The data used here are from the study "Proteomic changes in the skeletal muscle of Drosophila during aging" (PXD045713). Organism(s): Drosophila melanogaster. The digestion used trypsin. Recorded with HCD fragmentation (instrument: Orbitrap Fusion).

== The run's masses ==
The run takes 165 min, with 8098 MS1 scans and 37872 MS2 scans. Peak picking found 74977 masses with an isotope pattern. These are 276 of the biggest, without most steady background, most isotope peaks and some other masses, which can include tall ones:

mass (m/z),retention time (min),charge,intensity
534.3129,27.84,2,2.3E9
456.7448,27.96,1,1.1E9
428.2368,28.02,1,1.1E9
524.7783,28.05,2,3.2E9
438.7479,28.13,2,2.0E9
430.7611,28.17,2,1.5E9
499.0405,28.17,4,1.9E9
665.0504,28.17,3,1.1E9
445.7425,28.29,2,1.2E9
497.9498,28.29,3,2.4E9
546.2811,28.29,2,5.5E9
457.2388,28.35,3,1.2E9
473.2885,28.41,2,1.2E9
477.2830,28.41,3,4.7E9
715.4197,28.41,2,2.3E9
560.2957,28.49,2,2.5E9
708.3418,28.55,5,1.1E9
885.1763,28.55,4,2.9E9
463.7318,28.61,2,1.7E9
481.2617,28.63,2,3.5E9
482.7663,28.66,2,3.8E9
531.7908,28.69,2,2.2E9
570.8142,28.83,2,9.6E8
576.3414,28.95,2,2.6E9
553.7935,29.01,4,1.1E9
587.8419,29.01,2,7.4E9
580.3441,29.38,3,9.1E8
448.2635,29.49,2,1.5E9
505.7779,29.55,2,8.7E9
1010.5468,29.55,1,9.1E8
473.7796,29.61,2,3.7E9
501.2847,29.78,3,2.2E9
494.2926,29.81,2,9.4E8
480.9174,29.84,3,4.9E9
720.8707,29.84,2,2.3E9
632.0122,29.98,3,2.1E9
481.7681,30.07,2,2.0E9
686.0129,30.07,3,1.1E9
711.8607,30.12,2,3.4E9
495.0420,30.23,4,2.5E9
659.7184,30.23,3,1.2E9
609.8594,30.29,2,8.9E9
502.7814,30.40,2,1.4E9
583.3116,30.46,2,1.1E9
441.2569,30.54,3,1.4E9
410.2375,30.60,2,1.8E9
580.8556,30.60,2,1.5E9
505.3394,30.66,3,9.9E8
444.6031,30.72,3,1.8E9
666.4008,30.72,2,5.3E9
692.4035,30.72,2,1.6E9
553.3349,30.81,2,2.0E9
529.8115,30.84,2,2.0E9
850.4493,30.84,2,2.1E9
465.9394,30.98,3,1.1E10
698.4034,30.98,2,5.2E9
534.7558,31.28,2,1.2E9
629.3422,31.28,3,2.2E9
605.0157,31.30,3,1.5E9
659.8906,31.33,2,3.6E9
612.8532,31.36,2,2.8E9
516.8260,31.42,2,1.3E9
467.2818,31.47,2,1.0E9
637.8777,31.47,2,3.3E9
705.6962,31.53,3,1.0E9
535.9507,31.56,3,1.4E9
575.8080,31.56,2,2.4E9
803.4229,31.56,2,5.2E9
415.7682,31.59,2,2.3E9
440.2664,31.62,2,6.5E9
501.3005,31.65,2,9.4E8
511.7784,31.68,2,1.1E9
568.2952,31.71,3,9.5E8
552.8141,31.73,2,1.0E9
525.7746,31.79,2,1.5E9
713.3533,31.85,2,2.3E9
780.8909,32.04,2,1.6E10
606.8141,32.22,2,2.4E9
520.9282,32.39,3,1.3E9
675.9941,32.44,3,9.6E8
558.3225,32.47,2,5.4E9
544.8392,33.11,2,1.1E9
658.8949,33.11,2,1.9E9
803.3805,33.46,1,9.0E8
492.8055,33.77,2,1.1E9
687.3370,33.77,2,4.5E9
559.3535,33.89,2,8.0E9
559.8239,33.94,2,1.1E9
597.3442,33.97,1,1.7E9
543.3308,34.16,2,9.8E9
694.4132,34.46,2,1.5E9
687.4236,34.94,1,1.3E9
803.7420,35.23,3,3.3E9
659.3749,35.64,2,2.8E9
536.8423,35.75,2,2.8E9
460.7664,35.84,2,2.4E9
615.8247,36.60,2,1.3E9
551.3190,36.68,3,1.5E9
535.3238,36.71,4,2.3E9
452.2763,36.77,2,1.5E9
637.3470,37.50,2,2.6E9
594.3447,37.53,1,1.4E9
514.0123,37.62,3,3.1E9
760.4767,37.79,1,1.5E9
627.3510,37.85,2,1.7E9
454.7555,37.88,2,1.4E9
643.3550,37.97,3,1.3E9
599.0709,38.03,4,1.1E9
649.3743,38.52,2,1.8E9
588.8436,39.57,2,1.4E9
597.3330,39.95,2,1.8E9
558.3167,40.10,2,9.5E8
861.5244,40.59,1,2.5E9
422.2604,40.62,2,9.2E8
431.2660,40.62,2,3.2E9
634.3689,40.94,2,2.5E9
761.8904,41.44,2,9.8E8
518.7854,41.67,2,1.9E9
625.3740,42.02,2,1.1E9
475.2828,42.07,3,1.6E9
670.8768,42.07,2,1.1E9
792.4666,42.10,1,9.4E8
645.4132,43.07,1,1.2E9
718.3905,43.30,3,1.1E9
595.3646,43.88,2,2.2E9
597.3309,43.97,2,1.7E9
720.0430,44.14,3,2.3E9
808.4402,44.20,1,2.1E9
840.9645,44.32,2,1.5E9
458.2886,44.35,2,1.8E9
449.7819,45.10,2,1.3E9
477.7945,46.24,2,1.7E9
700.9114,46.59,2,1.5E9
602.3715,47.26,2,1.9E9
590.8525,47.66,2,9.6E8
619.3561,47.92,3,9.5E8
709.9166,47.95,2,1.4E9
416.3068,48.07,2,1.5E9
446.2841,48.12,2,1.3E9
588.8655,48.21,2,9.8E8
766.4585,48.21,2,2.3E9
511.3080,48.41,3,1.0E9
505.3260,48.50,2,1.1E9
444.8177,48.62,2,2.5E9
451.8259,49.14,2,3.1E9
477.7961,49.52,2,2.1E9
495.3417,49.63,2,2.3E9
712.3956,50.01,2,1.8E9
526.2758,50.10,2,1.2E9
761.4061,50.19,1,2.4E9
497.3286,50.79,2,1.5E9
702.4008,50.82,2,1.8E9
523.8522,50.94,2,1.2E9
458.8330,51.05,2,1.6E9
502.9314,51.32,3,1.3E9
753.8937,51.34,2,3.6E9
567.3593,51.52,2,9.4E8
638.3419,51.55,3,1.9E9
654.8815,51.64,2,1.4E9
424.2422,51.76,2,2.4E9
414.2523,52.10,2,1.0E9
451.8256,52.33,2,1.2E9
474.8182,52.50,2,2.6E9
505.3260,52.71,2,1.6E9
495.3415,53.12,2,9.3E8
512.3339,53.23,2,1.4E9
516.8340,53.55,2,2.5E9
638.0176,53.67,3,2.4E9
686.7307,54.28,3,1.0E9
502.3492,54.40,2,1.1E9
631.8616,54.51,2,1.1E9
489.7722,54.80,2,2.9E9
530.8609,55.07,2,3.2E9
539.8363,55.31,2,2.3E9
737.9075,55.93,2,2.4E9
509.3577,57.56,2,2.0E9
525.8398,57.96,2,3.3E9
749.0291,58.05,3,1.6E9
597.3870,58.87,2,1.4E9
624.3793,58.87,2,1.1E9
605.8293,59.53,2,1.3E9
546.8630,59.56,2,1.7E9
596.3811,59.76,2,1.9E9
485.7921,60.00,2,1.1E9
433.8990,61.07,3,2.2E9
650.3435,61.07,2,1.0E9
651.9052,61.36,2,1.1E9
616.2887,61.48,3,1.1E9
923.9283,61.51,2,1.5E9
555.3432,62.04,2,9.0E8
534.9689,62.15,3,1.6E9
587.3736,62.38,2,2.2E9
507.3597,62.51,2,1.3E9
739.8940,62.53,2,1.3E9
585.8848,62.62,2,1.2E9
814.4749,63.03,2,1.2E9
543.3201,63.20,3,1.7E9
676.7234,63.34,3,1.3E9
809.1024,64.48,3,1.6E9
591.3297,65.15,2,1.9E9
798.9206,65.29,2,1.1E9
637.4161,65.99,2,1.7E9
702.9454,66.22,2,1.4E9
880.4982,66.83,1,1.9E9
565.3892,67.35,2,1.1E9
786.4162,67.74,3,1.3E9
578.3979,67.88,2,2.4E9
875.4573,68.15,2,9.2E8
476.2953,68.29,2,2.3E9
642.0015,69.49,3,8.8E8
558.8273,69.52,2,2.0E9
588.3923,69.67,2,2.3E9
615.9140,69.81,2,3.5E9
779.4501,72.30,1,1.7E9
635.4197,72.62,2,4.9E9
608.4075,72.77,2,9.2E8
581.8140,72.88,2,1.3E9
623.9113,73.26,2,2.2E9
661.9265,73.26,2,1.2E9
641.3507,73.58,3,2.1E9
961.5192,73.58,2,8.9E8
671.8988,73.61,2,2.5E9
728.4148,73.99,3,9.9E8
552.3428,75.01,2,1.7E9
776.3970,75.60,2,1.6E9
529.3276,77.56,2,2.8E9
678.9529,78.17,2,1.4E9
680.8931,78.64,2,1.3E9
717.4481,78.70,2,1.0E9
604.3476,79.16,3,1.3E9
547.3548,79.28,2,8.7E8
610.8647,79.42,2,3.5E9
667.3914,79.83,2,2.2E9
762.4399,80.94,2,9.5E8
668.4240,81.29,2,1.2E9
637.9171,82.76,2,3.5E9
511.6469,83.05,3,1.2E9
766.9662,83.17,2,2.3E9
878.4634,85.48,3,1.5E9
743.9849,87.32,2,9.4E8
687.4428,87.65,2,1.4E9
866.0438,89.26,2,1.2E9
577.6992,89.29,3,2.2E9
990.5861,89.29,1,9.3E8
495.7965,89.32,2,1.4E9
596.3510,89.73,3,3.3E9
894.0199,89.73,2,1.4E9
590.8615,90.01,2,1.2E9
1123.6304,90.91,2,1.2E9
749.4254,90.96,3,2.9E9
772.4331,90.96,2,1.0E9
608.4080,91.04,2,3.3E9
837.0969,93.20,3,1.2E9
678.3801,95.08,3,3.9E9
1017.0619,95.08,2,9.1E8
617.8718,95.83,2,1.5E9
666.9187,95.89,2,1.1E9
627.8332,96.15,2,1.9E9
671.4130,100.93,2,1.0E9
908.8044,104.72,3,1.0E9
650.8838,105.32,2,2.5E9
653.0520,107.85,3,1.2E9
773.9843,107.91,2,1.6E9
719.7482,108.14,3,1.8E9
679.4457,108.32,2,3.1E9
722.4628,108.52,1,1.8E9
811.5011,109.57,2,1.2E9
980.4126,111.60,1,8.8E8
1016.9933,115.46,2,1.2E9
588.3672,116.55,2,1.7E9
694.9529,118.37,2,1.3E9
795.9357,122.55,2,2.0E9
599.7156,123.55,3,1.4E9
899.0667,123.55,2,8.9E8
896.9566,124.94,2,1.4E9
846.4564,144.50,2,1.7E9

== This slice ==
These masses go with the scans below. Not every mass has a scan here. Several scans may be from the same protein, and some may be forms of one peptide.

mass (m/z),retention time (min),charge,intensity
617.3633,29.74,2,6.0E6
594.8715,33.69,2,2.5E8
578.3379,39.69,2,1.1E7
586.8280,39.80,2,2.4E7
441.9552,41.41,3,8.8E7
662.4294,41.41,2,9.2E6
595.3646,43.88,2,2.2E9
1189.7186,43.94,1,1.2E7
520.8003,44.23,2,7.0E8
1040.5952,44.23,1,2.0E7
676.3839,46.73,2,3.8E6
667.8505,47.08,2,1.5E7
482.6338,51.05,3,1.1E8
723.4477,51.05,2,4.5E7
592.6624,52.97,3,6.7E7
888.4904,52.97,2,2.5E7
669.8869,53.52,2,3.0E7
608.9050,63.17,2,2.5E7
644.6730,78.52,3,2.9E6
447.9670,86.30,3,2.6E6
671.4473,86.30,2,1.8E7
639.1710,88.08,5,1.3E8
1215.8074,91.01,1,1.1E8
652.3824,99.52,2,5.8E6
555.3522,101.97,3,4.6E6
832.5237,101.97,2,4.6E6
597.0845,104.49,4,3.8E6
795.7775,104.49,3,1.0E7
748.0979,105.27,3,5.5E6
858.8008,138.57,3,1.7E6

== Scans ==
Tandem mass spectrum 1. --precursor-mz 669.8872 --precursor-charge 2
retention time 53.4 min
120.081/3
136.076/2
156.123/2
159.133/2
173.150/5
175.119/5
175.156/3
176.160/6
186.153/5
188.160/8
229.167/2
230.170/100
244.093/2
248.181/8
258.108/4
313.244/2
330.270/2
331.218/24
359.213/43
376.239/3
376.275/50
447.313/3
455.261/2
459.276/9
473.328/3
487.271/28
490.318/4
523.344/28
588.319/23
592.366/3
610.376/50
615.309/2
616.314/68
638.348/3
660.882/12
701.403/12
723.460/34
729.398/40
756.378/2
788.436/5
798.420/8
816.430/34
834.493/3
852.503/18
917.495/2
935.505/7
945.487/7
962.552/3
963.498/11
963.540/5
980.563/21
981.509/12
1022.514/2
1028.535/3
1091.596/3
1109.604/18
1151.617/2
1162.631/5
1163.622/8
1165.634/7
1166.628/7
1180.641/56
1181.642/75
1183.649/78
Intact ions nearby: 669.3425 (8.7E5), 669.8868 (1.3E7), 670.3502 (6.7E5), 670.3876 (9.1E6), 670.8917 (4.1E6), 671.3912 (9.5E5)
Proposed sequence: [+229.1629]-EQELSFK[+229.1629] (secure, 99%)
Source protein: Coiled-coil-helix-coiled-coil-helix domain-containing protein 7 (Dmel\CG4186, Q9VPC2)
Assigned peaks: 230.170 -> tag ion | 616.314 -> b3 | 610.376 -> y3 | 376.275 -> y1 | 359.213 -> b1 | 729.398 -> b4 | 816.430 -> b5 | 723.460 -> y4 | 523.344 -> y2 | 487.271 -> b2 | 331.218 -> a1 | 588.319 -> a3 | 980.563 -> y6 | 852.503 -> y5 | 701.403 -> a4 | 660.882 -> precursor-H2O 2+ | 963.498 -> b6 | 459.276 -> a2 | 798.420 -> b5-H2O | 945.487 -> b6-H2O | 935.505 -> a6 | 788.436 -> a5 | 963.540 -> y6-NH3 | 258.108 -> int QE | 834.493 -> y5-H2O | 962.552 -> y6-H2O | 592.366 -> y3-H2O | 120.081 -> imm. F

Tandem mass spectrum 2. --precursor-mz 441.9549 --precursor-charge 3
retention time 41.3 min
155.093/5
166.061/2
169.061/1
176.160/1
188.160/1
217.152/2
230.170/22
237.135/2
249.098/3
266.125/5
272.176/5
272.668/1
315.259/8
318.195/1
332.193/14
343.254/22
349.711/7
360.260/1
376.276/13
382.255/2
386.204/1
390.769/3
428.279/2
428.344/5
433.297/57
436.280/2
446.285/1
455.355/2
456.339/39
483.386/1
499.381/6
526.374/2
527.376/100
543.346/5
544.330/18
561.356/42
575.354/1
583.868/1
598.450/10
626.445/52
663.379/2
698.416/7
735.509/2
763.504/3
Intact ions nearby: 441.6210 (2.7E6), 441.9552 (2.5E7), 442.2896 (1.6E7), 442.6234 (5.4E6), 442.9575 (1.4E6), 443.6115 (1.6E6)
Proposed sequence: [+229.1629]-LIAVHQGK[+229.1629] (secure, 99%)
Source protein: Haloacid dehalogenase-like hydrolase domain-containing protein 2 (15010468, Q9VLM9)
Assigned peaks: 527.376 -> b3 | 433.297 -> y2 | 626.445 -> b4 | 561.356 -> y3 | 456.339 -> b2 | 343.254 -> b1 | 230.170 -> tag ion | 544.330 -> y3-NH3 | 376.276 -> y1 | 598.450 -> a4 | 315.259 -> a1 | 349.711 -> y4 2+ | 698.416 -> y4 | 499.381 -> a3 | 266.125 -> int HQ | 543.346 -> y3-H2O | 428.344 -> a2 | 763.504 -> b5 | 382.255 -> b5 2+ | 436.280 -> precursor-NH3 3+ | 735.509 -> a5 | 217.152 -> y2 2+ | 237.135 -> int VH | 272.668 -> y3-NH3 2+ | 446.285 -> b6 2+

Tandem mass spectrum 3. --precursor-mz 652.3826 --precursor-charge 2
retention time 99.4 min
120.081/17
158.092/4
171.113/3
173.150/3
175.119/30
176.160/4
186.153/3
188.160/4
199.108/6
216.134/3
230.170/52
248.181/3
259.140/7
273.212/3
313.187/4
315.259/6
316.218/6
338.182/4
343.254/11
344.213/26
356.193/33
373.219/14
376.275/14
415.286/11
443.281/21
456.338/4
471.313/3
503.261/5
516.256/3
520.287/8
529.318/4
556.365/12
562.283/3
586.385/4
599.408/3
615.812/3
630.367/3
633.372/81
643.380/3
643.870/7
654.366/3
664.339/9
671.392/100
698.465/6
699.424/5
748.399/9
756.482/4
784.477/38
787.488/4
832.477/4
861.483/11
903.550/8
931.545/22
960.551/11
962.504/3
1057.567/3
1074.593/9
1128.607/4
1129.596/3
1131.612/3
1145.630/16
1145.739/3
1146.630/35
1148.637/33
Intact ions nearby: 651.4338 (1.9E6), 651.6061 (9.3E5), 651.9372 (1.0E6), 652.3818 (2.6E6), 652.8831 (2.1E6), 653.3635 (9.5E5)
Proposed sequence: [+229.1629]-NVLDLFPTR (secure, 99%)
Source protein: SD16537p (rictor, Q7YU91)
Assigned peaks: 671.392 -> b4 | 633.372 -> y5 | 230.170 -> tag ion | 784.477 -> b5 | 356.193 -> y3-NH3 | 175.119 -> y1 | 344.213 -> b1 | 931.545 -> b6 | 443.281 -> b2 | 120.081 -> imm. F | 373.219 -> y3 | 556.365 -> b3 | 861.483 -> y7 | 960.551 -> y8 | 415.286 -> a2 | 748.399 -> y6 | 903.550 -> a6 | 520.287 -> y4 | 643.870 -> precursor-NH3 2+ | 259.140 -> y2-NH3 | 316.218 -> a1 | 199.108 -> int PT | 503.261 -> y4-NH3 | 158.092 -> y1-NH3 | 756.482 -> a5 | 171.113 -> int PT-CO | 654.366 -> b4-NH3 | 643.380 -> precursor-H2O 2+

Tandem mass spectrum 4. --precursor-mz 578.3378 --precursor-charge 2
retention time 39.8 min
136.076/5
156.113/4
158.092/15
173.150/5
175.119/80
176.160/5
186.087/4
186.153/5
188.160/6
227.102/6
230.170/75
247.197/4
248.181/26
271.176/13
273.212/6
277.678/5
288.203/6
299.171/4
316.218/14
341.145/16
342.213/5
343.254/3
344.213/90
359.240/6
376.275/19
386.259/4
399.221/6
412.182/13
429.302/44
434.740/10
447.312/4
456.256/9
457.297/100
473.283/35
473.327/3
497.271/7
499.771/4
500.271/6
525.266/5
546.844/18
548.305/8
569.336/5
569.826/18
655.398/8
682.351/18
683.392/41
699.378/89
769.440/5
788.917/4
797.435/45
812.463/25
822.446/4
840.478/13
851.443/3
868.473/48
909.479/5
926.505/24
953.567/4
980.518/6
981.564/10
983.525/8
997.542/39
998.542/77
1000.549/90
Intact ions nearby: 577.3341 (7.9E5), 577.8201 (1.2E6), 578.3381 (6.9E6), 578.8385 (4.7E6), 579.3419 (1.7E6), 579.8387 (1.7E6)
Proposed sequence: [+229.1629]-NIPENALR (secure, 99%)
Source protein: Sarcolemmal membrane-associated protein (CG17494-RB, B5RJH6)
Assigned peaks: 457.297 -> b2 | 344.213 -> b1 | 699.378 -> y6 | 175.119 -> y1 | 230.170 -> tag ion | 868.473 -> b6 | 797.435 -> b5 | 429.302 -> a2 | 683.392 -> b4 | 473.283 -> y4 | 812.463 -> y7 | 569.826 -> precursor-NH3 2+ | 682.351 -> y6-NH3 | 341.145 -> int PEN | 158.092 -> y1-NH3 | 316.218 -> a1 | 412.182 -> int PENA | 271.176 -> y2-NH3 | 840.478 -> a6 | 981.564 -> b7 | 456.256 -> y4-NH3 | 655.398 -> a4 | 359.240 -> y3 | 288.203 -> y2 | 227.102 -> int PE | 525.266 -> int PENAL | 569.336 -> precursor-H2O 2+ | 342.213 -> y3-NH3 | 769.440 -> a5 | 186.087 -> int NA | 953.567 -> a7 | 299.171 -> int NAL | 851.443 -> b6-NH3

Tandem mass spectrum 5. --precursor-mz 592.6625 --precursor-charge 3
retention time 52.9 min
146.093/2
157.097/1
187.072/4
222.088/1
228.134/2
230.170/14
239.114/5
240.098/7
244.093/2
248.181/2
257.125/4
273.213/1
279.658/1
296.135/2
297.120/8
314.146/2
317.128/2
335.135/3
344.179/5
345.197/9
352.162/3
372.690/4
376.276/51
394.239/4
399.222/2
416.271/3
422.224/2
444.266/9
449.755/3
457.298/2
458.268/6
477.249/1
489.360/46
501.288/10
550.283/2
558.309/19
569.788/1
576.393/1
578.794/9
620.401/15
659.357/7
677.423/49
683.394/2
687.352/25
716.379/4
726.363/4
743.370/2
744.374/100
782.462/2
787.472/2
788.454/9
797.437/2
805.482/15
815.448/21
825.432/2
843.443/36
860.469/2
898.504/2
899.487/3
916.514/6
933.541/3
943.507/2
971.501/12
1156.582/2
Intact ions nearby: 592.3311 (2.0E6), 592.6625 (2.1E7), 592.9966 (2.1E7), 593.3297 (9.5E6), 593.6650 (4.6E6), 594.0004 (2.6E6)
Proposed sequence: [+229.1629]-DVGGEGVQQGMLK[+229.1629] (secure, 99%)
Source protein: Caseinolytic protease chaperone subunit, isoform C (ClpX, A0A0B4LID7)
Assigned peaks: 744.374 -> b6 | 376.276 -> y1 | 677.423 -> y4 | 489.360 -> y2 | 843.443 -> b7 | 687.352 -> b5 | 815.448 -> a7 | 558.309 -> b4 | 620.401 -> y3 | 805.482 -> y5 | 230.170 -> tag ion | 971.501 -> b8 | 501.288 -> b3 | 788.454 -> y5-NH3 | 345.197 -> b1 | 444.266 -> b2 | 659.357 -> a5 | 916.514 -> y6-NH3 | 257.125 -> int QQ | 726.363 -> b6-H2O | 716.379 -> a6 | 187.072 -> int GE | 416.271 -> a2 | 933.541 -> y6 | 314.146 -> int QQG | 825.432 -> b7-H2O | 943.507 -> a8 | 244.093 -> int GGE | 1156.582 -> b10 | 228.134 -> int VQ | 317.128 -> int QGM | 157.097 -> int VG

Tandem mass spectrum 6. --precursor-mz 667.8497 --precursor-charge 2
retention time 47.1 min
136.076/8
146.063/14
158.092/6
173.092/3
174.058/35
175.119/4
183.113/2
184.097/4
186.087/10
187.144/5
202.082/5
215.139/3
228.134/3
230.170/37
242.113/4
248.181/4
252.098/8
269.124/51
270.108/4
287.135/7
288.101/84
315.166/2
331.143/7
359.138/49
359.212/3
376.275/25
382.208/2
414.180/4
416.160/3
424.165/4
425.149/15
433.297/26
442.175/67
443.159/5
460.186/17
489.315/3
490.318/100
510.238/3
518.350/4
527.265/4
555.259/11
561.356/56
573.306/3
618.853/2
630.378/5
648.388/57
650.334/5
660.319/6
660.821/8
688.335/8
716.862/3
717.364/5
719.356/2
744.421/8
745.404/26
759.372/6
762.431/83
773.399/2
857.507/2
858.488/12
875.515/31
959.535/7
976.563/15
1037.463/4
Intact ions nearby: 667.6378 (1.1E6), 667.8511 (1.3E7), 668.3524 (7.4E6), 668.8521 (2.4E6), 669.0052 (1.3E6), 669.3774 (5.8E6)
Proposed sequence: [+42.0106]-MNATLNSAGGK[+229.1629] (secure, 99%)
Source protein: Protein TAPT1 homolog (CG7218, Q9VED0)
Assigned peaks: 490.318 -> y3 | 288.101 -> b2 | 762.431 -> y6 | 442.175 -> b4-H2O | 648.388 -> y5 | 561.356 -> y4 | 269.124 -> int NAT-H2O | 359.138 -> b3 | 230.170 -> tag ion | 174.058 -> b1 | 875.515 -> y7 | 433.297 -> y2 | 745.404 -> y6-NH3 | 376.275 -> y1 | 460.186 -> b4 | 976.563 -> y8 | 146.063 -> a1 | 858.488 -> y7-NH3 | 555.259 -> b5-H2O | 186.087 -> int NA | 744.421 -> y6-H2O | 959.535 -> y8-NH3 | 331.143 -> a3 | 287.135 -> int NAT | 158.092 -> int NA-CO | 443.159 -> b4-NH3 | 187.144 -> int TL-CO | 630.378 -> y5-H2O | 202.082 -> int NS | 215.139 -> int TL | 173.092 -> int AT | 228.134 -> int LN | 315.166 -> int LNS | 857.507 -> y7-H2O

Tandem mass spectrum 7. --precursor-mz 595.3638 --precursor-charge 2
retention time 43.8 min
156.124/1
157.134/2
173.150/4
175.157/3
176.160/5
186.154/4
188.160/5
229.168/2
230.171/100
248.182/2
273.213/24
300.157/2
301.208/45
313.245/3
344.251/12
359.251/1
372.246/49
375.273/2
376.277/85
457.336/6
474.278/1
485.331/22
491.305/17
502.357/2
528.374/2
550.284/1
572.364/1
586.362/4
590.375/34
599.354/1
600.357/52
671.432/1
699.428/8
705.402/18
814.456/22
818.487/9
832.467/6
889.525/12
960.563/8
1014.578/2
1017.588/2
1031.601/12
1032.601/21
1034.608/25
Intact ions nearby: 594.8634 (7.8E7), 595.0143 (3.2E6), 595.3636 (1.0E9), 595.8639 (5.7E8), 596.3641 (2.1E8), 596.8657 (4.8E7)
Proposed sequence: [+229.1629]-AAIDVDK[+229.1629] (secure, 99%)
Source protein: Muscle LIM protein Mlp84B (Mlp84B, Q24400)
Assigned peaks: 230.171 -> tag ion | 376.277 -> y1 | 600.357 -> b4 | 372.246 -> b2 | 301.208 -> b1 | 590.375 -> y3 | 273.213 -> a1 | 814.456 -> b6 | 485.331 -> b3 | 705.402 -> y4 | 491.305 -> y2 | 889.525 -> y6 | 344.251 -> a2 | 818.487 -> y5 | 699.428 -> b5 | 457.336 -> a3 | 586.362 -> precursor-H2O 2+ | 300.157 -> int AID | 474.278 -> y2-NH3 | 359.251 -> y1-NH3 | 671.432 -> a5 | 572.364 -> y3-H2O

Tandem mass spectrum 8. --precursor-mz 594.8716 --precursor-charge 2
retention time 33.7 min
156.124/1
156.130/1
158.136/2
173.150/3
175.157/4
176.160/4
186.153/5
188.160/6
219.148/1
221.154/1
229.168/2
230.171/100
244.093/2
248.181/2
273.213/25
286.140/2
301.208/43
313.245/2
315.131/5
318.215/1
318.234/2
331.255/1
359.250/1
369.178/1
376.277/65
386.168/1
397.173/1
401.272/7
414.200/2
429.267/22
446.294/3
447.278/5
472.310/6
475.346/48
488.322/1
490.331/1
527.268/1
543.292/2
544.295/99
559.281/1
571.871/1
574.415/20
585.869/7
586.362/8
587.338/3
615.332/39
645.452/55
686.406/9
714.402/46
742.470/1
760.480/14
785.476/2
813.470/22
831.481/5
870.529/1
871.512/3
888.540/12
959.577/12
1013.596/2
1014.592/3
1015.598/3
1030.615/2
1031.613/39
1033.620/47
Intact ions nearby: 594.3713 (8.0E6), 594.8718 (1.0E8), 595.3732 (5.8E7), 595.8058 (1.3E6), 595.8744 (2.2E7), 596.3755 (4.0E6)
Proposed sequence: [+229.1629]-AQDAVVK[+229.1629] (secure, 99%)
Source protein: Larval serum protein 2 (Lsp2, Q24388)
Assigned peaks: 230.171 -> tag ion | 544.295 -> b3 | 376.277 -> y1 | 645.452 -> y4 | 475.346 -> y2 | 714.402 -> b5 | 301.208 -> b1 | 615.332 -> b4 | 273.213 -> a1 | 813.470 -> b6 | 429.267 -> b2 | 574.415 -> y3 | 760.480 -> y5 | 888.540 -> y6 | 686.406 -> a5 | 586.362 -> precursor-NH3 2+ | 401.272 -> a2 | 585.869 -> precursor-H2O 2+ | 315.131 -> int QDA | 871.512 -> y6-NH3 | 587.338 -> a4 | 414.200 -> int QDAV | 244.093 -> int QD | 785.476 -> a6 | 286.140 -> int DAV | 870.529 -> y6-H2O | 359.250 -> y1-NH3 | 527.268 -> b3-NH3 | 742.470 -> y5-H2O

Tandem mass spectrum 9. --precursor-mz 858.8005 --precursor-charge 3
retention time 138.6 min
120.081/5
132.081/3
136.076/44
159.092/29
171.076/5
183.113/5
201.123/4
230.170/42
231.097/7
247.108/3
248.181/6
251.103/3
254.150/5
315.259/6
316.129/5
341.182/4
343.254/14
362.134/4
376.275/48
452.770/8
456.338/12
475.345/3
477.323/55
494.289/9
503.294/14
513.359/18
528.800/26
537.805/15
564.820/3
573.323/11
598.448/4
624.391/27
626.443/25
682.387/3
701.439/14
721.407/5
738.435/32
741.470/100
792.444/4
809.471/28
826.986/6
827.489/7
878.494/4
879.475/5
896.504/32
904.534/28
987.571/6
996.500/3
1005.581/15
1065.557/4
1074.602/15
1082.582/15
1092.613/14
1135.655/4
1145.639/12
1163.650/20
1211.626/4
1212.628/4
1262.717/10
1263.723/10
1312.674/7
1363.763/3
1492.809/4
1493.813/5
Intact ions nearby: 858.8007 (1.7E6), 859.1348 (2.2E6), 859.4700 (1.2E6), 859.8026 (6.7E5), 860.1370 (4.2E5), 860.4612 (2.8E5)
Proposed sequence: [+229.1629]-ILGIDYTSAVTEWSANFTK[+229.1629] (secure, 99%)
Source protein: LD21810p (Dmel\CG10383, Q9VJ64)
Assigned peaks: 741.470 -> b5 | 477.323 -> y2 | 376.275 -> y1 | 136.076 -> imm. Y | 230.170 -> tag ion | 896.504 -> y6 | 738.435 -> y4 | 159.092 -> imm. W | 904.534 -> b6 | 809.471 -> y5 | 624.391 -> y3 | 626.443 -> b4 | 1163.650 -> b9 | 513.359 -> b3 | 1082.582 -> y7 | 1005.581 -> b7 | 1074.602 -> b8-H2O | 1092.613 -> b8 | 343.254 -> b1 | 456.338 -> b2 | 1145.639 -> b9-H2O | 1263.723 -> b10 13C | 1262.717 -> b10 | 231.097 -> int TE | 1312.674 -> y9 | 315.259 -> a1 | 987.571 -> b7-H2O | 183.113 -> int VT-H2O | 120.081 -> imm. F | 879.475 -> y6-NH3 | 316.129 -> int EW | 721.407 -> y4-NH3 | 1493.813 -> b12 13C | 878.494 -> y6-H2O | 792.444 -> y5-NH3 | 1065.557 -> y7-NH3 | 1212.628 -> y8 13C | 1492.809 -> b12 | 201.123 -> int VT | 598.448 -> a4 | 1135.655 -> a9 | 1211.626 -> y8 | 1363.763 -> b11

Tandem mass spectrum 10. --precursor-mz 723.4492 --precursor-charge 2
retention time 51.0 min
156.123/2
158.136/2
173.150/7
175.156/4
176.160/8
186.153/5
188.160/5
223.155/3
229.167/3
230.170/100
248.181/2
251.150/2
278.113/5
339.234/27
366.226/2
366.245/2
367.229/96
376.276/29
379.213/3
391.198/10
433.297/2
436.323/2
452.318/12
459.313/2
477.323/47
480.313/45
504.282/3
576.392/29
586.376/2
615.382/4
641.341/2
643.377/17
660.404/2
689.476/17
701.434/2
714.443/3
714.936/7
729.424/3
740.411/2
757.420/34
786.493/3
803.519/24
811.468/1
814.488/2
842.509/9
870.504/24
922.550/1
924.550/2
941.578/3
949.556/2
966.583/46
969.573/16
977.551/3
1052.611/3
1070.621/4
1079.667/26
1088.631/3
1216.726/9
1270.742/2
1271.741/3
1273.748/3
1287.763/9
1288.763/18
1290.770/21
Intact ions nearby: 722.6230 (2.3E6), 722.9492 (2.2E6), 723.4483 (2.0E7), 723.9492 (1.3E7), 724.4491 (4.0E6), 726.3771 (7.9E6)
Proposed sequence: [+229.1629]-HIYNLVTK[+229.1629] (secure, 99%)
Source protein: GH17661p (Targ2, Q961L8)
Assigned peaks: 230.170 -> tag ion | 367.229 -> b1 | 477.323 -> y2 | 966.583 -> y6 | 480.313 -> b2 | 757.420 -> b4 | 576.392 -> y3 | 376.276 -> y1 | 339.234 -> a1 | 1079.667 -> y7 | 870.504 -> b5 | 803.519 -> y5 | 643.377 -> b3 | 689.476 -> y4 | 969.573 -> b6 | 452.318 -> a2 | 391.198 -> int IYN | 842.509 -> a5 | 714.936 -> precursor-NH3 2+ | 278.113 -> int YN | 615.382 -> a3 | 1070.621 -> b7 | 941.578 -> a6 | 729.424 -> a4 | 786.493 -> y5-NH3 | 379.213 -> b4 2+ | 1052.611 -> b7-H2O | 504.282 -> int IYNL | 714.443 -> precursor-H2O 2+ | 949.556 -> y6-NH3 | 459.313 -> y2-H2O

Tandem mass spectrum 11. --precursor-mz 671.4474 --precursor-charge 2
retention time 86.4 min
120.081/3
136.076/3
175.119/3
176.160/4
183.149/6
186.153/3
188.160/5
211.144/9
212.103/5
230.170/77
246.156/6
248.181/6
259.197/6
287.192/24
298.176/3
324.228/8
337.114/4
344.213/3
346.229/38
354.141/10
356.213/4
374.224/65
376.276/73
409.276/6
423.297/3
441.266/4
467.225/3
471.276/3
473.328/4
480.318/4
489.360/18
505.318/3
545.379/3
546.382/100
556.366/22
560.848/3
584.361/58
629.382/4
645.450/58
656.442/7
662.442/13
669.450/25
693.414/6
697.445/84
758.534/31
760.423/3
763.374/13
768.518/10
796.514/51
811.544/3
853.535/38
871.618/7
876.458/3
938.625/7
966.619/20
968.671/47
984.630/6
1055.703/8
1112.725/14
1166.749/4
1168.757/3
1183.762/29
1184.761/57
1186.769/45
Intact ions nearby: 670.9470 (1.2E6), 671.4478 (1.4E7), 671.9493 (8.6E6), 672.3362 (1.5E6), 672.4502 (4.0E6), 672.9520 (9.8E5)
Proposed sequence: [+229.1629]-GSPLLVGIK[+229.1629] (secure, 99%)
Source protein: glutamine--fructose-6-phosphate transaminase (isomerizing) (Gfat2, Q9VAW3)
Assigned peaks: 546.382 -> y3 | 697.445 -> b5 | 230.170 -> tag ion | 376.276 -> y1 | 374.224 -> b2 | 645.450 -> y4 | 584.361 -> b4 | 796.514 -> b6 | 968.671 -> y7 | 346.229 -> a2 | 853.535 -> b7 | 758.534 -> y5 | 669.450 -> a5 | 287.192 -> b1 | 556.366 -> a4 | 966.619 -> b8 | 489.360 -> y2 | 662.442 -> precursor-H2O 2+ | 768.518 -> a6 | 211.144 -> int PL | 1055.703 -> y8 | 324.228 -> int PLL | 938.625 -> a8 | 871.618 -> y6 | 259.197 -> a1 | 183.149 -> int PL-CO | 356.213 -> b2-H2O | 480.318 -> int PLLVG | 298.176 -> int SPL | 471.276 -> b3 | 423.297 -> int PLLV

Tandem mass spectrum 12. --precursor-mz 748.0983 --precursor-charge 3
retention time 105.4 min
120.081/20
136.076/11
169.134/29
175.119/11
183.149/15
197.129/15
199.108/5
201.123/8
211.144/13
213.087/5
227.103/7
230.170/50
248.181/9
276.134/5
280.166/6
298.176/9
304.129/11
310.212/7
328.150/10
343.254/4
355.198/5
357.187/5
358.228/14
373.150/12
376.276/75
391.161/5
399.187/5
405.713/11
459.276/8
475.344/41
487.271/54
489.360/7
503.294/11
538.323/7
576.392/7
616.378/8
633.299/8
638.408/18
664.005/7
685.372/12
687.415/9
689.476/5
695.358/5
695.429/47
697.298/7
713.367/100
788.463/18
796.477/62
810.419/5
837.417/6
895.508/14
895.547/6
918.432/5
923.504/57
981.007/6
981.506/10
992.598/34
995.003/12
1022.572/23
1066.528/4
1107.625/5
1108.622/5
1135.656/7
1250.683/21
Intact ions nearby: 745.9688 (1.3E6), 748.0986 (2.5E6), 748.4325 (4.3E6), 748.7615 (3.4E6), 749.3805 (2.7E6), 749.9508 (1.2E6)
Proposed sequence: [+229.1629]-QEPEPLVLDPVTGYVK[+229.1629] (secure, 99%)
Source protein: Signal transducer and transcription activator (Stat92E, Q24151)
Assigned peaks: 713.367 -> b4 | 376.276 -> y1 | 796.477 -> y5 | 923.504 -> b6 | 487.271 -> b2 | 230.170 -> tag ion | 695.429 -> y4 | 475.344 -> y2 | 992.598 -> y7 | 169.134 -> int PV-CO | 1022.572 -> b7 | 1250.683 -> b9 | 638.408 -> y3 | 197.129 -> int PV | 183.149 -> int PL-CO | 895.508 -> a6 | 358.228 -> b1 | 211.144 -> int PL | 685.372 -> a4 | 136.076 -> imm. Y | 298.176 -> int PVT | 201.123 -> int VT | 459.276 -> a2 | 227.103 -> int EP | 1135.656 -> b8 | 538.323 -> int PLVLD | 310.212 -> int PLV | 895.547 -> y6 | 280.166 -> int PVT-H2O | 213.087 -> int DP | 695.358 -> b4-H2O | 1108.622 -> y8 13C | 199.108 -> int EP-CO | 810.419 -> b5 | 1107.625 -> y8 | 355.198 -> int PVTG

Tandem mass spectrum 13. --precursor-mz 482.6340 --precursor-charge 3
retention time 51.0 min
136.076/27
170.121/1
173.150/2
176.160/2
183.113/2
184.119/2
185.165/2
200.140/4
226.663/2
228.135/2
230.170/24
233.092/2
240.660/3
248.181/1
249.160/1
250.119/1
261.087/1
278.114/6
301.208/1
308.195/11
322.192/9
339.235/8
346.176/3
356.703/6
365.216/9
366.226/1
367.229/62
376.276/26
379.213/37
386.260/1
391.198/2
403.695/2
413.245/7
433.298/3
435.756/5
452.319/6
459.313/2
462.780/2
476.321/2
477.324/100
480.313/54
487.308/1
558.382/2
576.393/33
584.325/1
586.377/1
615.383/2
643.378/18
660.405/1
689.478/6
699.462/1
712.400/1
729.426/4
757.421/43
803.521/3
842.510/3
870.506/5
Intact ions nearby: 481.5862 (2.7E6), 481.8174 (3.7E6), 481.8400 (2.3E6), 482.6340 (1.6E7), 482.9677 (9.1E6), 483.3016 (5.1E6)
Same neutral mass as scan 10, in a different charge state and at about the same time. The peaks in common include that scan's b4, b4 2+, b5, y1, y2, y3, y4 and y5.
Proposed sequence: [+229.1629]-HIYNLVTK[+229.1629] (secure, 99%)
Source protein: GH17661p (Targ2, Q961L8)
Assigned peaks: 477.324 -> y2 | 367.229 -> b1 | 480.313 -> b2 | 757.421 -> b4 | 379.213 -> b4 2+ | 576.393 -> y3 | 136.076 -> imm. Y | 376.276 -> y1 | 230.170 -> tag ion | 643.378 -> b3 | 322.192 -> b3 2+ | 339.235 -> a1 | 452.319 -> a2 | 278.114 -> int YN | 689.478 -> y4 | 870.506 -> b5 | 435.756 -> b5 2+ | 200.140 -> int NL-CO | 729.426 -> a4 | 842.510 -> a5 | 240.660 -> b2 2+ | 803.521 -> y5 | 459.313 -> y2-H2O | 615.383 -> a3 | 558.382 -> y3-H2O | 184.119 -> b1 2+ | 228.135 -> int NL | 391.198 -> int IYN | 250.119 -> int YN-CO

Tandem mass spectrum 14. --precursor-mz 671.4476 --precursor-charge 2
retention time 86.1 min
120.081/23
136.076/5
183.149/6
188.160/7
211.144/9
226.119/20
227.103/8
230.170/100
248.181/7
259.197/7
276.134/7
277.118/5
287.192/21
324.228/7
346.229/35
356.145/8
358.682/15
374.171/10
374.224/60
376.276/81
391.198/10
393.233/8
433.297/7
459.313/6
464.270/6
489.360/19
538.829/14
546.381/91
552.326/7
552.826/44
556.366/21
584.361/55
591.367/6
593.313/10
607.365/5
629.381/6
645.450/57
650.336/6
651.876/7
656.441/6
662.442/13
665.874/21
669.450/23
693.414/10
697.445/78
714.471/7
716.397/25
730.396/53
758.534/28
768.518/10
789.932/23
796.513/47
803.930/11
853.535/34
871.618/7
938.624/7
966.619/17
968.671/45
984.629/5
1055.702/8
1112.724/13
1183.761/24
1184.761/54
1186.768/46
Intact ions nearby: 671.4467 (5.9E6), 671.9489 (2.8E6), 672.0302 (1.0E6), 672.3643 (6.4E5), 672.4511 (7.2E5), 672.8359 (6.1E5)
The same precursor as scan 11 and at about the same time. Shared peaks include that scan's y1, y2, y3, y4, y5, y6, y7 and y8.
Proposed sequence: [+229.1629]-GSPLLVGIK[+229.1629] (secure, 99%)
Source protein: glutamine--fructose-6-phosphate transaminase (isomerizing) (Gfat2, Q9VAW3)
Assigned peaks: 230.170 -> tag ion | 546.381 -> y3 | 376.276 -> y1 | 697.445 -> b5 | 374.224 -> b2 | 645.450 -> y4 | 584.361 -> b4 | 796.513 -> b6 | 968.671 -> y7 | 346.229 -> a2 | 853.535 -> b7 | 758.534 -> y5 | 669.450 -> a5 | 556.366 -> a4 | 287.192 -> b1 | 489.360 -> y2 | 966.619 -> b8 | 662.442 -> precursor-H2O 2+ | 768.518 -> a6 | 211.144 -> int PL | 1055.702 -> y8 | 871.618 -> y6 | 938.624 -> a8 | 324.228 -> int PLL | 259.197 -> a1 | 183.149 -> int PL-CO

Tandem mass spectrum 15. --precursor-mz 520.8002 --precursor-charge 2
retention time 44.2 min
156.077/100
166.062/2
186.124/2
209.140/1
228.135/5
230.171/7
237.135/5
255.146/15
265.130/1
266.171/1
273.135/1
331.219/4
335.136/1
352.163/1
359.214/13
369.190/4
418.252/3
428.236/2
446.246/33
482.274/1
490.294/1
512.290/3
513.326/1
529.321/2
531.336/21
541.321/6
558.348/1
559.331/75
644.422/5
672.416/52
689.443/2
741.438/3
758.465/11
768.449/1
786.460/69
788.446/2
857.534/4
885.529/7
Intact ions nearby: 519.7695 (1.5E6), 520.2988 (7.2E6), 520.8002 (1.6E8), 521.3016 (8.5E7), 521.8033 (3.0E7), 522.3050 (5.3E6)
Proposed sequence: [+229.1629]-ESIINVH (secure, 99%)
Source protein: Adenylosuccinate synthetase (Adss, Q9Y0Y2)
Assigned peaks: 156.077 -> y1 | 559.331 -> b3 | 786.460 -> b5 | 672.416 -> b4 | 446.246 -> b2 | 531.336 -> a3 | 255.146 -> y2 | 359.214 -> b1 | 758.465 -> a5 | 230.171 -> tag ion | 885.529 -> b6 | 541.321 -> b3-H2O | 237.135 -> y2-H2O | 644.422 -> a4 | 228.135 -> int IN | 857.534 -> a6 | 369.190 -> y3 | 331.219 -> a1 | 418.252 -> a2 | 512.290 -> precursor-NH3 2+ | 428.236 -> b2-H2O | 352.163 -> y3-NH3 | 482.274 -> y4 | 768.449 -> b5-H2O

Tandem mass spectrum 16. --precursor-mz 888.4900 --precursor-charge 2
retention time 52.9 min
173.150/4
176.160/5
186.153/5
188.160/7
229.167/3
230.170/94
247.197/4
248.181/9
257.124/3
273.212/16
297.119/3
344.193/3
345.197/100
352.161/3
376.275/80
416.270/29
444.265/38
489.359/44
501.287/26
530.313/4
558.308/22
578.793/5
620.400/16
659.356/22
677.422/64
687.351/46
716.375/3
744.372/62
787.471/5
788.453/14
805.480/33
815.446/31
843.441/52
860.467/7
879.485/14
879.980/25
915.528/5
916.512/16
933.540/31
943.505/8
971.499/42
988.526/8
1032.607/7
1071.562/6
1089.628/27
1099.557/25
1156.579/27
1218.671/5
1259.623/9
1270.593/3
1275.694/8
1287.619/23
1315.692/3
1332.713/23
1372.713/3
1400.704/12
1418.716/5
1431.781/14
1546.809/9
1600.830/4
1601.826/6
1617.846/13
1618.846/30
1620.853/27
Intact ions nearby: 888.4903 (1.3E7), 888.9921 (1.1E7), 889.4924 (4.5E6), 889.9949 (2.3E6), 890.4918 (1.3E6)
The same neutral mass as scan 5, at another charge and at about the same time. Shared peaks include scan 5's b8, b10, y1, y2, y3, y4, y5 and y6.
Proposed sequence: [+229.1629]-DVGGEGVQQGMLK[+229.1629] (secure, 99%)
Source protein: Caseinolytic protease chaperone subunit, isoform C (ClpX, A0A0B4LID7)
Assigned peaks: 345.197 -> b1 | 230.170 -> tag ion | 376.275 -> y1 | 677.422 -> y4 | 744.372 -> b6 | 843.441 -> b7 | 687.351 -> b5 | 489.359 -> y2 | 971.499 -> b8 | 444.265 -> b2 | 805.480 -> y5 | 815.446 -> a7 | 933.540 -> y6 | 416.270 -> a2 | 1089.628 -> y8 | 1156.579 -> b10 | 501.287 -> b3 | 879.980 -> precursor-NH3 2+ | 1099.557 -> b9 | 1332.713 -> y11 | 1287.619 -> b11 | 558.308 -> b4 | 659.356 -> a5 | 620.400 -> y3 | 916.512 -> y6-NH3 | 1431.781 -> y12 | 879.485 -> precursor-H2O 2+ | 788.453 -> y5-NH3 | 1400.704 -> b12 | 1259.623 -> a11 | 1275.694 -> y10 | 943.505 -> a8 | 1032.607 -> y7 | 1071.562 -> a9 | 1218.671 -> y9 | 530.313 -> a4 | 257.124 -> int QQ | 1372.713 -> a12 | 1315.692 -> y11-NH3 | 716.375 -> a6 | 1270.593 -> b11-NH3

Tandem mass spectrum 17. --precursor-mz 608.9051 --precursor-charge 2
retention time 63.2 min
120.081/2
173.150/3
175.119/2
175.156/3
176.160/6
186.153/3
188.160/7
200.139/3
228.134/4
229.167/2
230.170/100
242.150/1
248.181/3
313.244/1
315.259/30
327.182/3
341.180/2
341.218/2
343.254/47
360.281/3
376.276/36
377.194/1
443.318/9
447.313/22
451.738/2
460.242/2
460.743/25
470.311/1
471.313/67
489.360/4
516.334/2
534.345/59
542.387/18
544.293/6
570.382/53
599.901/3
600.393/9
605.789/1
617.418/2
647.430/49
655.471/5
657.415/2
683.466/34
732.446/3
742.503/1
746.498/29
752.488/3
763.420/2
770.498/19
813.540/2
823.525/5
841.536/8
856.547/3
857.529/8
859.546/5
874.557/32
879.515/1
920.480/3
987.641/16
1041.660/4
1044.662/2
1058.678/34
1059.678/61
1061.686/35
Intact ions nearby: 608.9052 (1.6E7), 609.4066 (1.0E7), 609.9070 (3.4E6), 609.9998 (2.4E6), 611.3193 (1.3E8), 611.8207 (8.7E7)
Proposed sequence: [+229.1629]-LQVISAK[+229.1629] (secure, 99%)
Source protein: LD21810p (Dmel\CG10383, Q9VJ64)
Assigned peaks: 230.170 -> tag ion | 471.313 -> b2 | 534.345 -> y3 | 570.382 -> b3 | 647.430 -> y4 | 343.254 -> b1 | 376.276 -> y1 | 683.466 -> b4 | 874.557 -> y6 | 315.259 -> a1 | 746.498 -> y5 | 447.313 -> y2 | 770.498 -> b5 | 542.387 -> a3 | 600.393 -> precursor-NH3 2+ | 443.318 -> a2 | 841.536 -> b6 | 857.529 -> y6-NH3 | 823.525 -> b6-H2O | 655.471 -> a4 | 228.134 -> int QV | 599.901 -> precursor-H2O 2+ | 856.547 -> y6-H2O | 752.488 -> b5-H2O | 200.139 -> int QV-CO | 341.218 -> int QVI | 516.334 -> y3-H2O | 813.540 -> a6 | 742.503 -> a5

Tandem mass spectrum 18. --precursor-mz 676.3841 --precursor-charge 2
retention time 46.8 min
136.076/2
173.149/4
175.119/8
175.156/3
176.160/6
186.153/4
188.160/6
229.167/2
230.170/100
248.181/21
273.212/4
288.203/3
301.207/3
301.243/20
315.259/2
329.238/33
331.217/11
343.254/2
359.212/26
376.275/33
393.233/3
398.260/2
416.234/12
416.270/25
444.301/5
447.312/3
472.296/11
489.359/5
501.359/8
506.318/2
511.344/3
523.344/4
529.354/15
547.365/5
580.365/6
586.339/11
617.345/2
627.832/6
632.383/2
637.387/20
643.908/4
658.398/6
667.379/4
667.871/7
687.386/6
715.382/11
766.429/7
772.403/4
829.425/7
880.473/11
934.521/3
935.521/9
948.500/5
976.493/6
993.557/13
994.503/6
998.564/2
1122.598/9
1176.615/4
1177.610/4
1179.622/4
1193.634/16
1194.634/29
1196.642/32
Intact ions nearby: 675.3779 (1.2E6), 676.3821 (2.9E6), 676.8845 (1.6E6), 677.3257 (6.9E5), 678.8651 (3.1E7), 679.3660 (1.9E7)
Proposed sequence: [+229.1629]-ELNEGGFK[+229.1629] (secure, 99%)
Source protein: Kinase (Ip6k, Q9W2E9)
Assigned peaks: 230.170 -> tag ion | 376.275 -> y1 | 359.212 -> b1 | 637.387 -> y4 | 993.557 -> y7 | 331.217 -> a1 | 880.473 -> y6 | 715.382 -> b4 | 586.339 -> b3 | 472.296 -> b2 | 766.429 -> y5 | 667.871 -> precursor-NH3 2+ | 829.425 -> b6 | 687.386 -> a4 | 976.493 -> b7 | 580.365 -> y3 | 948.500 -> a7 | 444.301 -> a2 | 772.403 -> b5 | 523.344 -> y2 | 667.379 -> precursor-H2O 2+ | 506.318 -> y2-NH3

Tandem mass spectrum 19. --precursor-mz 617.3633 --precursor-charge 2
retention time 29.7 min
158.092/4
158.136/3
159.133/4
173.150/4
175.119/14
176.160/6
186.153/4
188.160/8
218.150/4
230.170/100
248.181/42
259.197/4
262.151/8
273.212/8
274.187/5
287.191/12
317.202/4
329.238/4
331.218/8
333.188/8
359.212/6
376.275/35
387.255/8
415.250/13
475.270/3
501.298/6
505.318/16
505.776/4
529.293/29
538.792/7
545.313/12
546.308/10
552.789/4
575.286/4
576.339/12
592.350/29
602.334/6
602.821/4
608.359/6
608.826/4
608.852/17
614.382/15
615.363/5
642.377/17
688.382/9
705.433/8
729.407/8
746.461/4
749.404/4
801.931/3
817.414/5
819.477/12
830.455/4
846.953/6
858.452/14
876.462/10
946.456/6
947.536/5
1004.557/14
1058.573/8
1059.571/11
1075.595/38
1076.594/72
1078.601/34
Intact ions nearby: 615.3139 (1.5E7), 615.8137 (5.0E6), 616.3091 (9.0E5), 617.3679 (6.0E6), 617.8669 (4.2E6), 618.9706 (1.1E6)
Proposed sequence: [+229.1629]-GQNISEK[+229.1629] (secure, 99%)
Source protein: Asparagine synthetase domain-containing protein CG17486 (CG17486, Q5LJP9)
Assigned peaks: 230.170 -> tag ion | 376.275 -> y1 | 529.293 -> b3 | 592.350 -> y3 | 642.377 -> b4 | 608.852 -> precursor-NH3 2+ | 505.318 -> y2 | 614.382 -> a4 | 858.452 -> b6 | 415.250 -> b2 | 287.191 -> b1 | 819.477 -> y5 | 705.433 -> y4 | 729.407 -> b5 | 387.255 -> a2 | 501.298 -> a3 | 608.359 -> precursor-H2O 2+ | 947.536 -> y6 | 830.455 -> a6 | 259.197 -> a1

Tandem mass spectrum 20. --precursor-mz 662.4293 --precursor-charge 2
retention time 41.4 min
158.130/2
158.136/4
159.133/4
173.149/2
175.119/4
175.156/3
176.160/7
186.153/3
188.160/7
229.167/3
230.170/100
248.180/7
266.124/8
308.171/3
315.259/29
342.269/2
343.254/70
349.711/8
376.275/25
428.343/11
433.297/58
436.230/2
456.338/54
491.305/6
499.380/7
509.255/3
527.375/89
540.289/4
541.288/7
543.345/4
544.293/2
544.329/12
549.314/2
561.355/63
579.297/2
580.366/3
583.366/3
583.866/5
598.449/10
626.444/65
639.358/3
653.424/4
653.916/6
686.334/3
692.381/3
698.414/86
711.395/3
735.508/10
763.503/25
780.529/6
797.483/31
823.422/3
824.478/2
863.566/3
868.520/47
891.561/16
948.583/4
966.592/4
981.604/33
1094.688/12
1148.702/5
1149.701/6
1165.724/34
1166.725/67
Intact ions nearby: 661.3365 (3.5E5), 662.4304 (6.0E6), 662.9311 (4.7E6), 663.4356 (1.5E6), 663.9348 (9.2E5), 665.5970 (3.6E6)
Same neutral mass as scan 2, at another charge and at about the same time. Recurring here: that scan's b3, b4, b5, y1, y2, y3, y4 and y4 2+.
Proposed sequence: [+229.1629]-LIAVHQGK[+229.1629] (secure, 99%)
Source protein: Haloacid dehalogenase-like hydrolase domain-containing protein 2 (15010468, Q9VLM9)
Assigned peaks: 230.170 -> tag ion | 527.375 -> b3 | 698.414 -> y4 | 343.254 -> b1 | 626.444 -> b4 | 561.355 -> y3 | 433.297 -> y2 | 456.338 -> b2 | 868.520 -> y6 | 981.604 -> y7 | 797.483 -> y5 | 315.259 -> a1 | 376.275 -> y1 | 763.503 -> b5 | 891.561 -> b6 | 544.329 -> y3-NH3 | 428.343 -> a2 | 598.449 -> a4 | 735.508 -> a5 | 266.124 -> int HQ | 349.711 -> y4 2+ | 499.380 -> a3 | 653.916 -> precursor-NH3 2+ | 491.305 -> y7 2+ | 948.583 -> b7 | 653.424 -> precursor-H2O 2+ | 543.345 -> y3-H2O | 863.566 -> a6 | 308.171 -> int AVH | 436.230 -> int AVHQ

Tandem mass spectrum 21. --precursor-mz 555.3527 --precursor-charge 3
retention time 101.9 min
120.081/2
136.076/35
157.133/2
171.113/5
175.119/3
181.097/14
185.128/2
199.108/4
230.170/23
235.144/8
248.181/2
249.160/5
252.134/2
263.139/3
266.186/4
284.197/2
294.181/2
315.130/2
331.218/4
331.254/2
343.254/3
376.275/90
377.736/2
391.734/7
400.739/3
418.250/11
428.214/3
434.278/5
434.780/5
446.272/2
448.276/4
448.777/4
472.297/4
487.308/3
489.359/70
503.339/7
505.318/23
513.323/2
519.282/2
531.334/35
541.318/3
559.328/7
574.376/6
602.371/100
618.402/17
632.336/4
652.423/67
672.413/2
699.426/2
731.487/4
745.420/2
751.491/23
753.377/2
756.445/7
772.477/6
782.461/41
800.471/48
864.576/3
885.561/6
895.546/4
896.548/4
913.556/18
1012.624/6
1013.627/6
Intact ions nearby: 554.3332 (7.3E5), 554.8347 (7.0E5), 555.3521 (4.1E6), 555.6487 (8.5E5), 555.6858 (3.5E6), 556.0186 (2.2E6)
Proposed sequence: [+229.1629]-TSLAPTIVYLK[+229.1629] (secure, 99%)
Source protein: Ca2+-channel-protein-beta-subunit, isoform L (Ca-beta, M9PD84)
Assigned peaks: 602.371 -> b4 | 376.275 -> y1 | 489.359 -> y2 | 652.423 -> y3 | 800.471 -> b6 | 782.461 -> b6-H2O | 136.076 -> imm. Y | 531.334 -> b3 | 230.170 -> tag ion | 751.491 -> y4 | 913.556 -> b7 | 181.097 -> int PT-H2O | 418.250 -> b2 | 235.144 -> int VY-CO | 503.339 -> a3 | 1013.627 -> b8 13C | 772.477 -> a6 | 885.561 -> a7 | 1012.624 -> b8 | 574.376 -> a4 | 171.113 -> int PT-CO | 896.548 -> b7-H2O 13C | 331.218 -> b1 | 895.546 -> b7-H2O | 199.108 -> int PT | 263.139 -> int VY | 864.576 -> y5 | 699.426 -> b5 | 157.133 -> int LA-CO | 185.128 -> int LA | 513.323 -> b3-H2O

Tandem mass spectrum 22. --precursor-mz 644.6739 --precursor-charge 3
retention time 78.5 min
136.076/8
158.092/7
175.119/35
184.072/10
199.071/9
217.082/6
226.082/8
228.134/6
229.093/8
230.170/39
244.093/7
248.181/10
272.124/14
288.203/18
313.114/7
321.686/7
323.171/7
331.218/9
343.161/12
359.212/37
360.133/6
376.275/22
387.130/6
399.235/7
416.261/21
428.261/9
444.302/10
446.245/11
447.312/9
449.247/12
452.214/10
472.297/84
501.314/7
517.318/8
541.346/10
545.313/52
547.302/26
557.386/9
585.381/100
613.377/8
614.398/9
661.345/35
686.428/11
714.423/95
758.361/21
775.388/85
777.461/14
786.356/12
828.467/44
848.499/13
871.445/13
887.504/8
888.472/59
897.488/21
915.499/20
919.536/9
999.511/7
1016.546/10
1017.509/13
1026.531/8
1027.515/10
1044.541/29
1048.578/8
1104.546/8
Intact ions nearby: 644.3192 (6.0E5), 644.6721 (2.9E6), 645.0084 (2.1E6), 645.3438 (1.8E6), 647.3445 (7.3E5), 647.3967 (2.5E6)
Proposed sequence: [+229.1629]-ELLENSELNNMQLR (secure, 99%)
Source protein: Sarcolemmal membrane-associated protein (CG17494-RB, B5RJH6)
Assigned peaks: 585.381 -> b3 | 714.423 -> b4 | 775.388 -> y6 | 472.297 -> b2 | 888.472 -> y7 | 828.467 -> b5 | 230.170 -> tag ion | 359.212 -> b1 | 661.345 -> y5 | 175.119 -> y1 | 1044.541 -> b7 | 547.302 -> y4 | 758.361 -> y6-NH3 | 897.488 -> b6-H2O | 416.261 -> y3 | 915.499 -> b6 | 288.203 -> y2 | 1017.509 -> y8 | 871.445 -> y7-NH3 | 686.428 -> a4 | 1016.546 -> a7 | 1027.515 -> b7-NH3 | 444.302 -> a2 | 199.071 -> int SE-H2O | 557.386 -> a3 | 331.218 -> a1 | 1104.546 -> y9 | 229.093 -> int NN | 226.082 -> int EN-H2O | 1026.531 -> b7-H2O | 887.504 -> a6 | 244.093 -> int EN | 999.511 -> y8-H2O | 158.092 -> y1-NH3 | 399.235 -> y3-NH3 | 228.134 -> int LN | 360.133 -> int NNM | 217.082 -> int SE

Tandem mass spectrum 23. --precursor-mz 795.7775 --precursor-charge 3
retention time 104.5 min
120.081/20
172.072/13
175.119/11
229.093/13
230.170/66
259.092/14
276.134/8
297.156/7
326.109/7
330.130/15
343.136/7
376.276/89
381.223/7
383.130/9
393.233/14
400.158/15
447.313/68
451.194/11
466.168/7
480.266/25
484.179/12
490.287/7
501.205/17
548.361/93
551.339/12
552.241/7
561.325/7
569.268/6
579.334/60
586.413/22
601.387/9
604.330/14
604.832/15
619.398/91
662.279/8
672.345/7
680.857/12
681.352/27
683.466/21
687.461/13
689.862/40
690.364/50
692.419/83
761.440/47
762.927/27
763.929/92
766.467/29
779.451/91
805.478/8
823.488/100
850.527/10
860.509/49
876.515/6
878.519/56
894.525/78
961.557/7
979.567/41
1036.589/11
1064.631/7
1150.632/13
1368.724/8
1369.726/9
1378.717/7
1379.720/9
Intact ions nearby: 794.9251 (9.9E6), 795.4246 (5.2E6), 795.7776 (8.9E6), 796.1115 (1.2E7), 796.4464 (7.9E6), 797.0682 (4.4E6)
Proposed sequence: [+229.1629]-YSVLSVTGNGNGLAGFATAK[+229.1629] (secure, 99%)
Source protein: Small ribosomal subunit protein uS5m (mRpS5, Q8SYP9)
Assigned peaks: 823.488 -> y6 | 548.361 -> y3 | 619.398 -> y4 | 779.451 -> b5 | 376.276 -> y1 | 692.419 -> b4 | 894.525 -> y7 | 447.313 -> y2 | 230.170 -> tag ion | 579.334 -> b3 | 878.519 -> b6 | 860.509 -> b6-H2O | 761.440 -> b5-H2O | 979.567 -> b7 | 766.467 -> y5 | 480.266 -> b2 | 120.081 -> imm. F | 393.233 -> b1 | 229.093 -> int GNG | 1150.632 -> b9 | 172.072 -> int GN | 551.339 -> a3 | 1036.589 -> b8 | 850.527 -> a6 | 601.387 -> y4-H2O | 1379.720 -> b12 13C | 276.134 -> int AGF | 805.478 -> y6-H2O | 961.557 -> b7-H2O | 561.325 -> b3-H2O | 343.136 -> int GNGN | 1378.717 -> b12 | 1064.631 -> y9 | 876.515 -> y7-H2O

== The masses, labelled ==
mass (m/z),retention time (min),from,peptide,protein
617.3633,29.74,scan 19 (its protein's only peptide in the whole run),[+229.1629]-GQNISEK[+229.1629],CG17486 (rests on one peptide)
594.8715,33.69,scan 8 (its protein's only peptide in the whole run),[+229.1629]-AQDAVVK[+229.1629],Lsp2 (rests on one peptide)
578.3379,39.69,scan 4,[+229.1629]-NIPENALR,Sarcolemmal membrane-associated protein (B5RJH6)
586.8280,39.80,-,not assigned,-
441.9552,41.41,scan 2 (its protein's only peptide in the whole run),[+229.1629]-LIAVHQGK[+229.1629],Haloacid dehalogenase-like hydrolase domain-containing protein 2 (Q9VLM9) (rests on one peptide)
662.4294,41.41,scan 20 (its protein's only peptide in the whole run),[+229.1629]-LIAVHQGK[+229.1629],Haloacid dehalogenase-like hydrolase domain-containing protein 2 (Q9VLM9) (rests on one peptide)
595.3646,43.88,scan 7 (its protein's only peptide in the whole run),[+229.1629]-AAIDVDK[+229.1629],Mlp84B (rests on one peptide)
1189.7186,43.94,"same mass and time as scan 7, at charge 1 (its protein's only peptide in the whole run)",[+229.1629]-AAIDVDK[+229.1629],Mlp84B (rests on one peptide)
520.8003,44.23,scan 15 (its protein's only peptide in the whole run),[+229.1629]-ESIINVH,Adss (rests on one peptide)
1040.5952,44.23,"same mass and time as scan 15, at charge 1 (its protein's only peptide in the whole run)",[+229.1629]-ESIINVH,Adss (rests on one peptide)
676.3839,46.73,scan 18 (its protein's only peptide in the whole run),[+229.1629]-ELNEGGFK[+229.1629],Ip6k (rests on one peptide)
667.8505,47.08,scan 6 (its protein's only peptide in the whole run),[+42.0106]-MNATLNSAGGK[+229.1629],CG7218 (rests on one peptide)
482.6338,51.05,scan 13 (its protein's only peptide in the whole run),[+229.1629]-HIYNLVTK[+229.1629],Targ2 (rests on one peptide)
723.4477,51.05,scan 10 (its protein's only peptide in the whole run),[+229.1629]-HIYNLVTK[+229.1629],Targ2 (rests on one peptide)
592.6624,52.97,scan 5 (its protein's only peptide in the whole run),[+229.1629]-DVGGEGVQQGMLK[+229.1629],ClpX (rests on one peptide)
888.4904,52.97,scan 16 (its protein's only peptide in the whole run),[+229.1629]-DVGGEGVQQGMLK[+229.1629],ClpX (rests on one peptide)
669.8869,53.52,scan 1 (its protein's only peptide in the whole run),[+229.1629]-EQELSFK[+229.1629],Coiled-coil-helix-coiled-coil-helix domain-containing protein 7 (Q9VPC2) (rests on one peptide)
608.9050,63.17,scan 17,[+229.1629]-LQVISAK[+229.1629],LD21810p (Q9VJ64)
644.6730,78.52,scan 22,[+229.1629]-ELLENSELNNMQLR,Sarcolemmal membrane-associated protein (B5RJH6)
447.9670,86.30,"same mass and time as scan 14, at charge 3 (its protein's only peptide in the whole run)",[+229.1629]-GSPLLVGIK[+229.1629],Gfat2 (rests on one peptide)
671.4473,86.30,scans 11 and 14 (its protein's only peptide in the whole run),[+229.1629]-GSPLLVGIK[+229.1629],Gfat2 (rests on one peptide)
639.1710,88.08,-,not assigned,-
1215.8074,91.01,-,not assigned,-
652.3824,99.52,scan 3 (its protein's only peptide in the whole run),[+229.1629]-NVLDLFPTR,rictor (rests on one peptide)
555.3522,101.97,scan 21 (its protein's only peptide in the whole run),[+229.1629]-TSLAPTIVYLK[+229.1629],Ca-beta (rests on one peptide)
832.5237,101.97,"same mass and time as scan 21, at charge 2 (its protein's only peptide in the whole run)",[+229.1629]-TSLAPTIVYLK[+229.1629],Ca-beta (rests on one peptide)
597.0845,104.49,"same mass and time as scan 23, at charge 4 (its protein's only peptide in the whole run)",[+229.1629]-YSVLSVTGNGNGLAGFATAK[+229.1629],mRpS5 (rests on one peptide)
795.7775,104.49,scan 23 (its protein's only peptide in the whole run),[+229.1629]-YSVLSVTGNGNGLAGFATAK[+229.1629],mRpS5 (rests on one peptide)
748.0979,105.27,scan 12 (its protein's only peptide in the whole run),[+229.1629]-QEPEPLVLDPVTGYVK[+229.1629],Stat92E (rests on one peptide)
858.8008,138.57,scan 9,[+229.1629]-ILGIDYTSAVTEWSANFTK[+229.1629],LD21810p (Q9VJ64)

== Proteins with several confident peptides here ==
- Scans 4 and 22: 2 peptides of Sarcolemmal membrane-associated protein (CG17494-RB, B5RJH6). These scans cover residues 452-459 and 871-884 of its 927 residues.
- Scans 9 and 17: 2 peptides of LD21810p (Dmel\CG10383, Q9VJ64). These scans cover residues 315-321 and 522-540 of its 784 residues.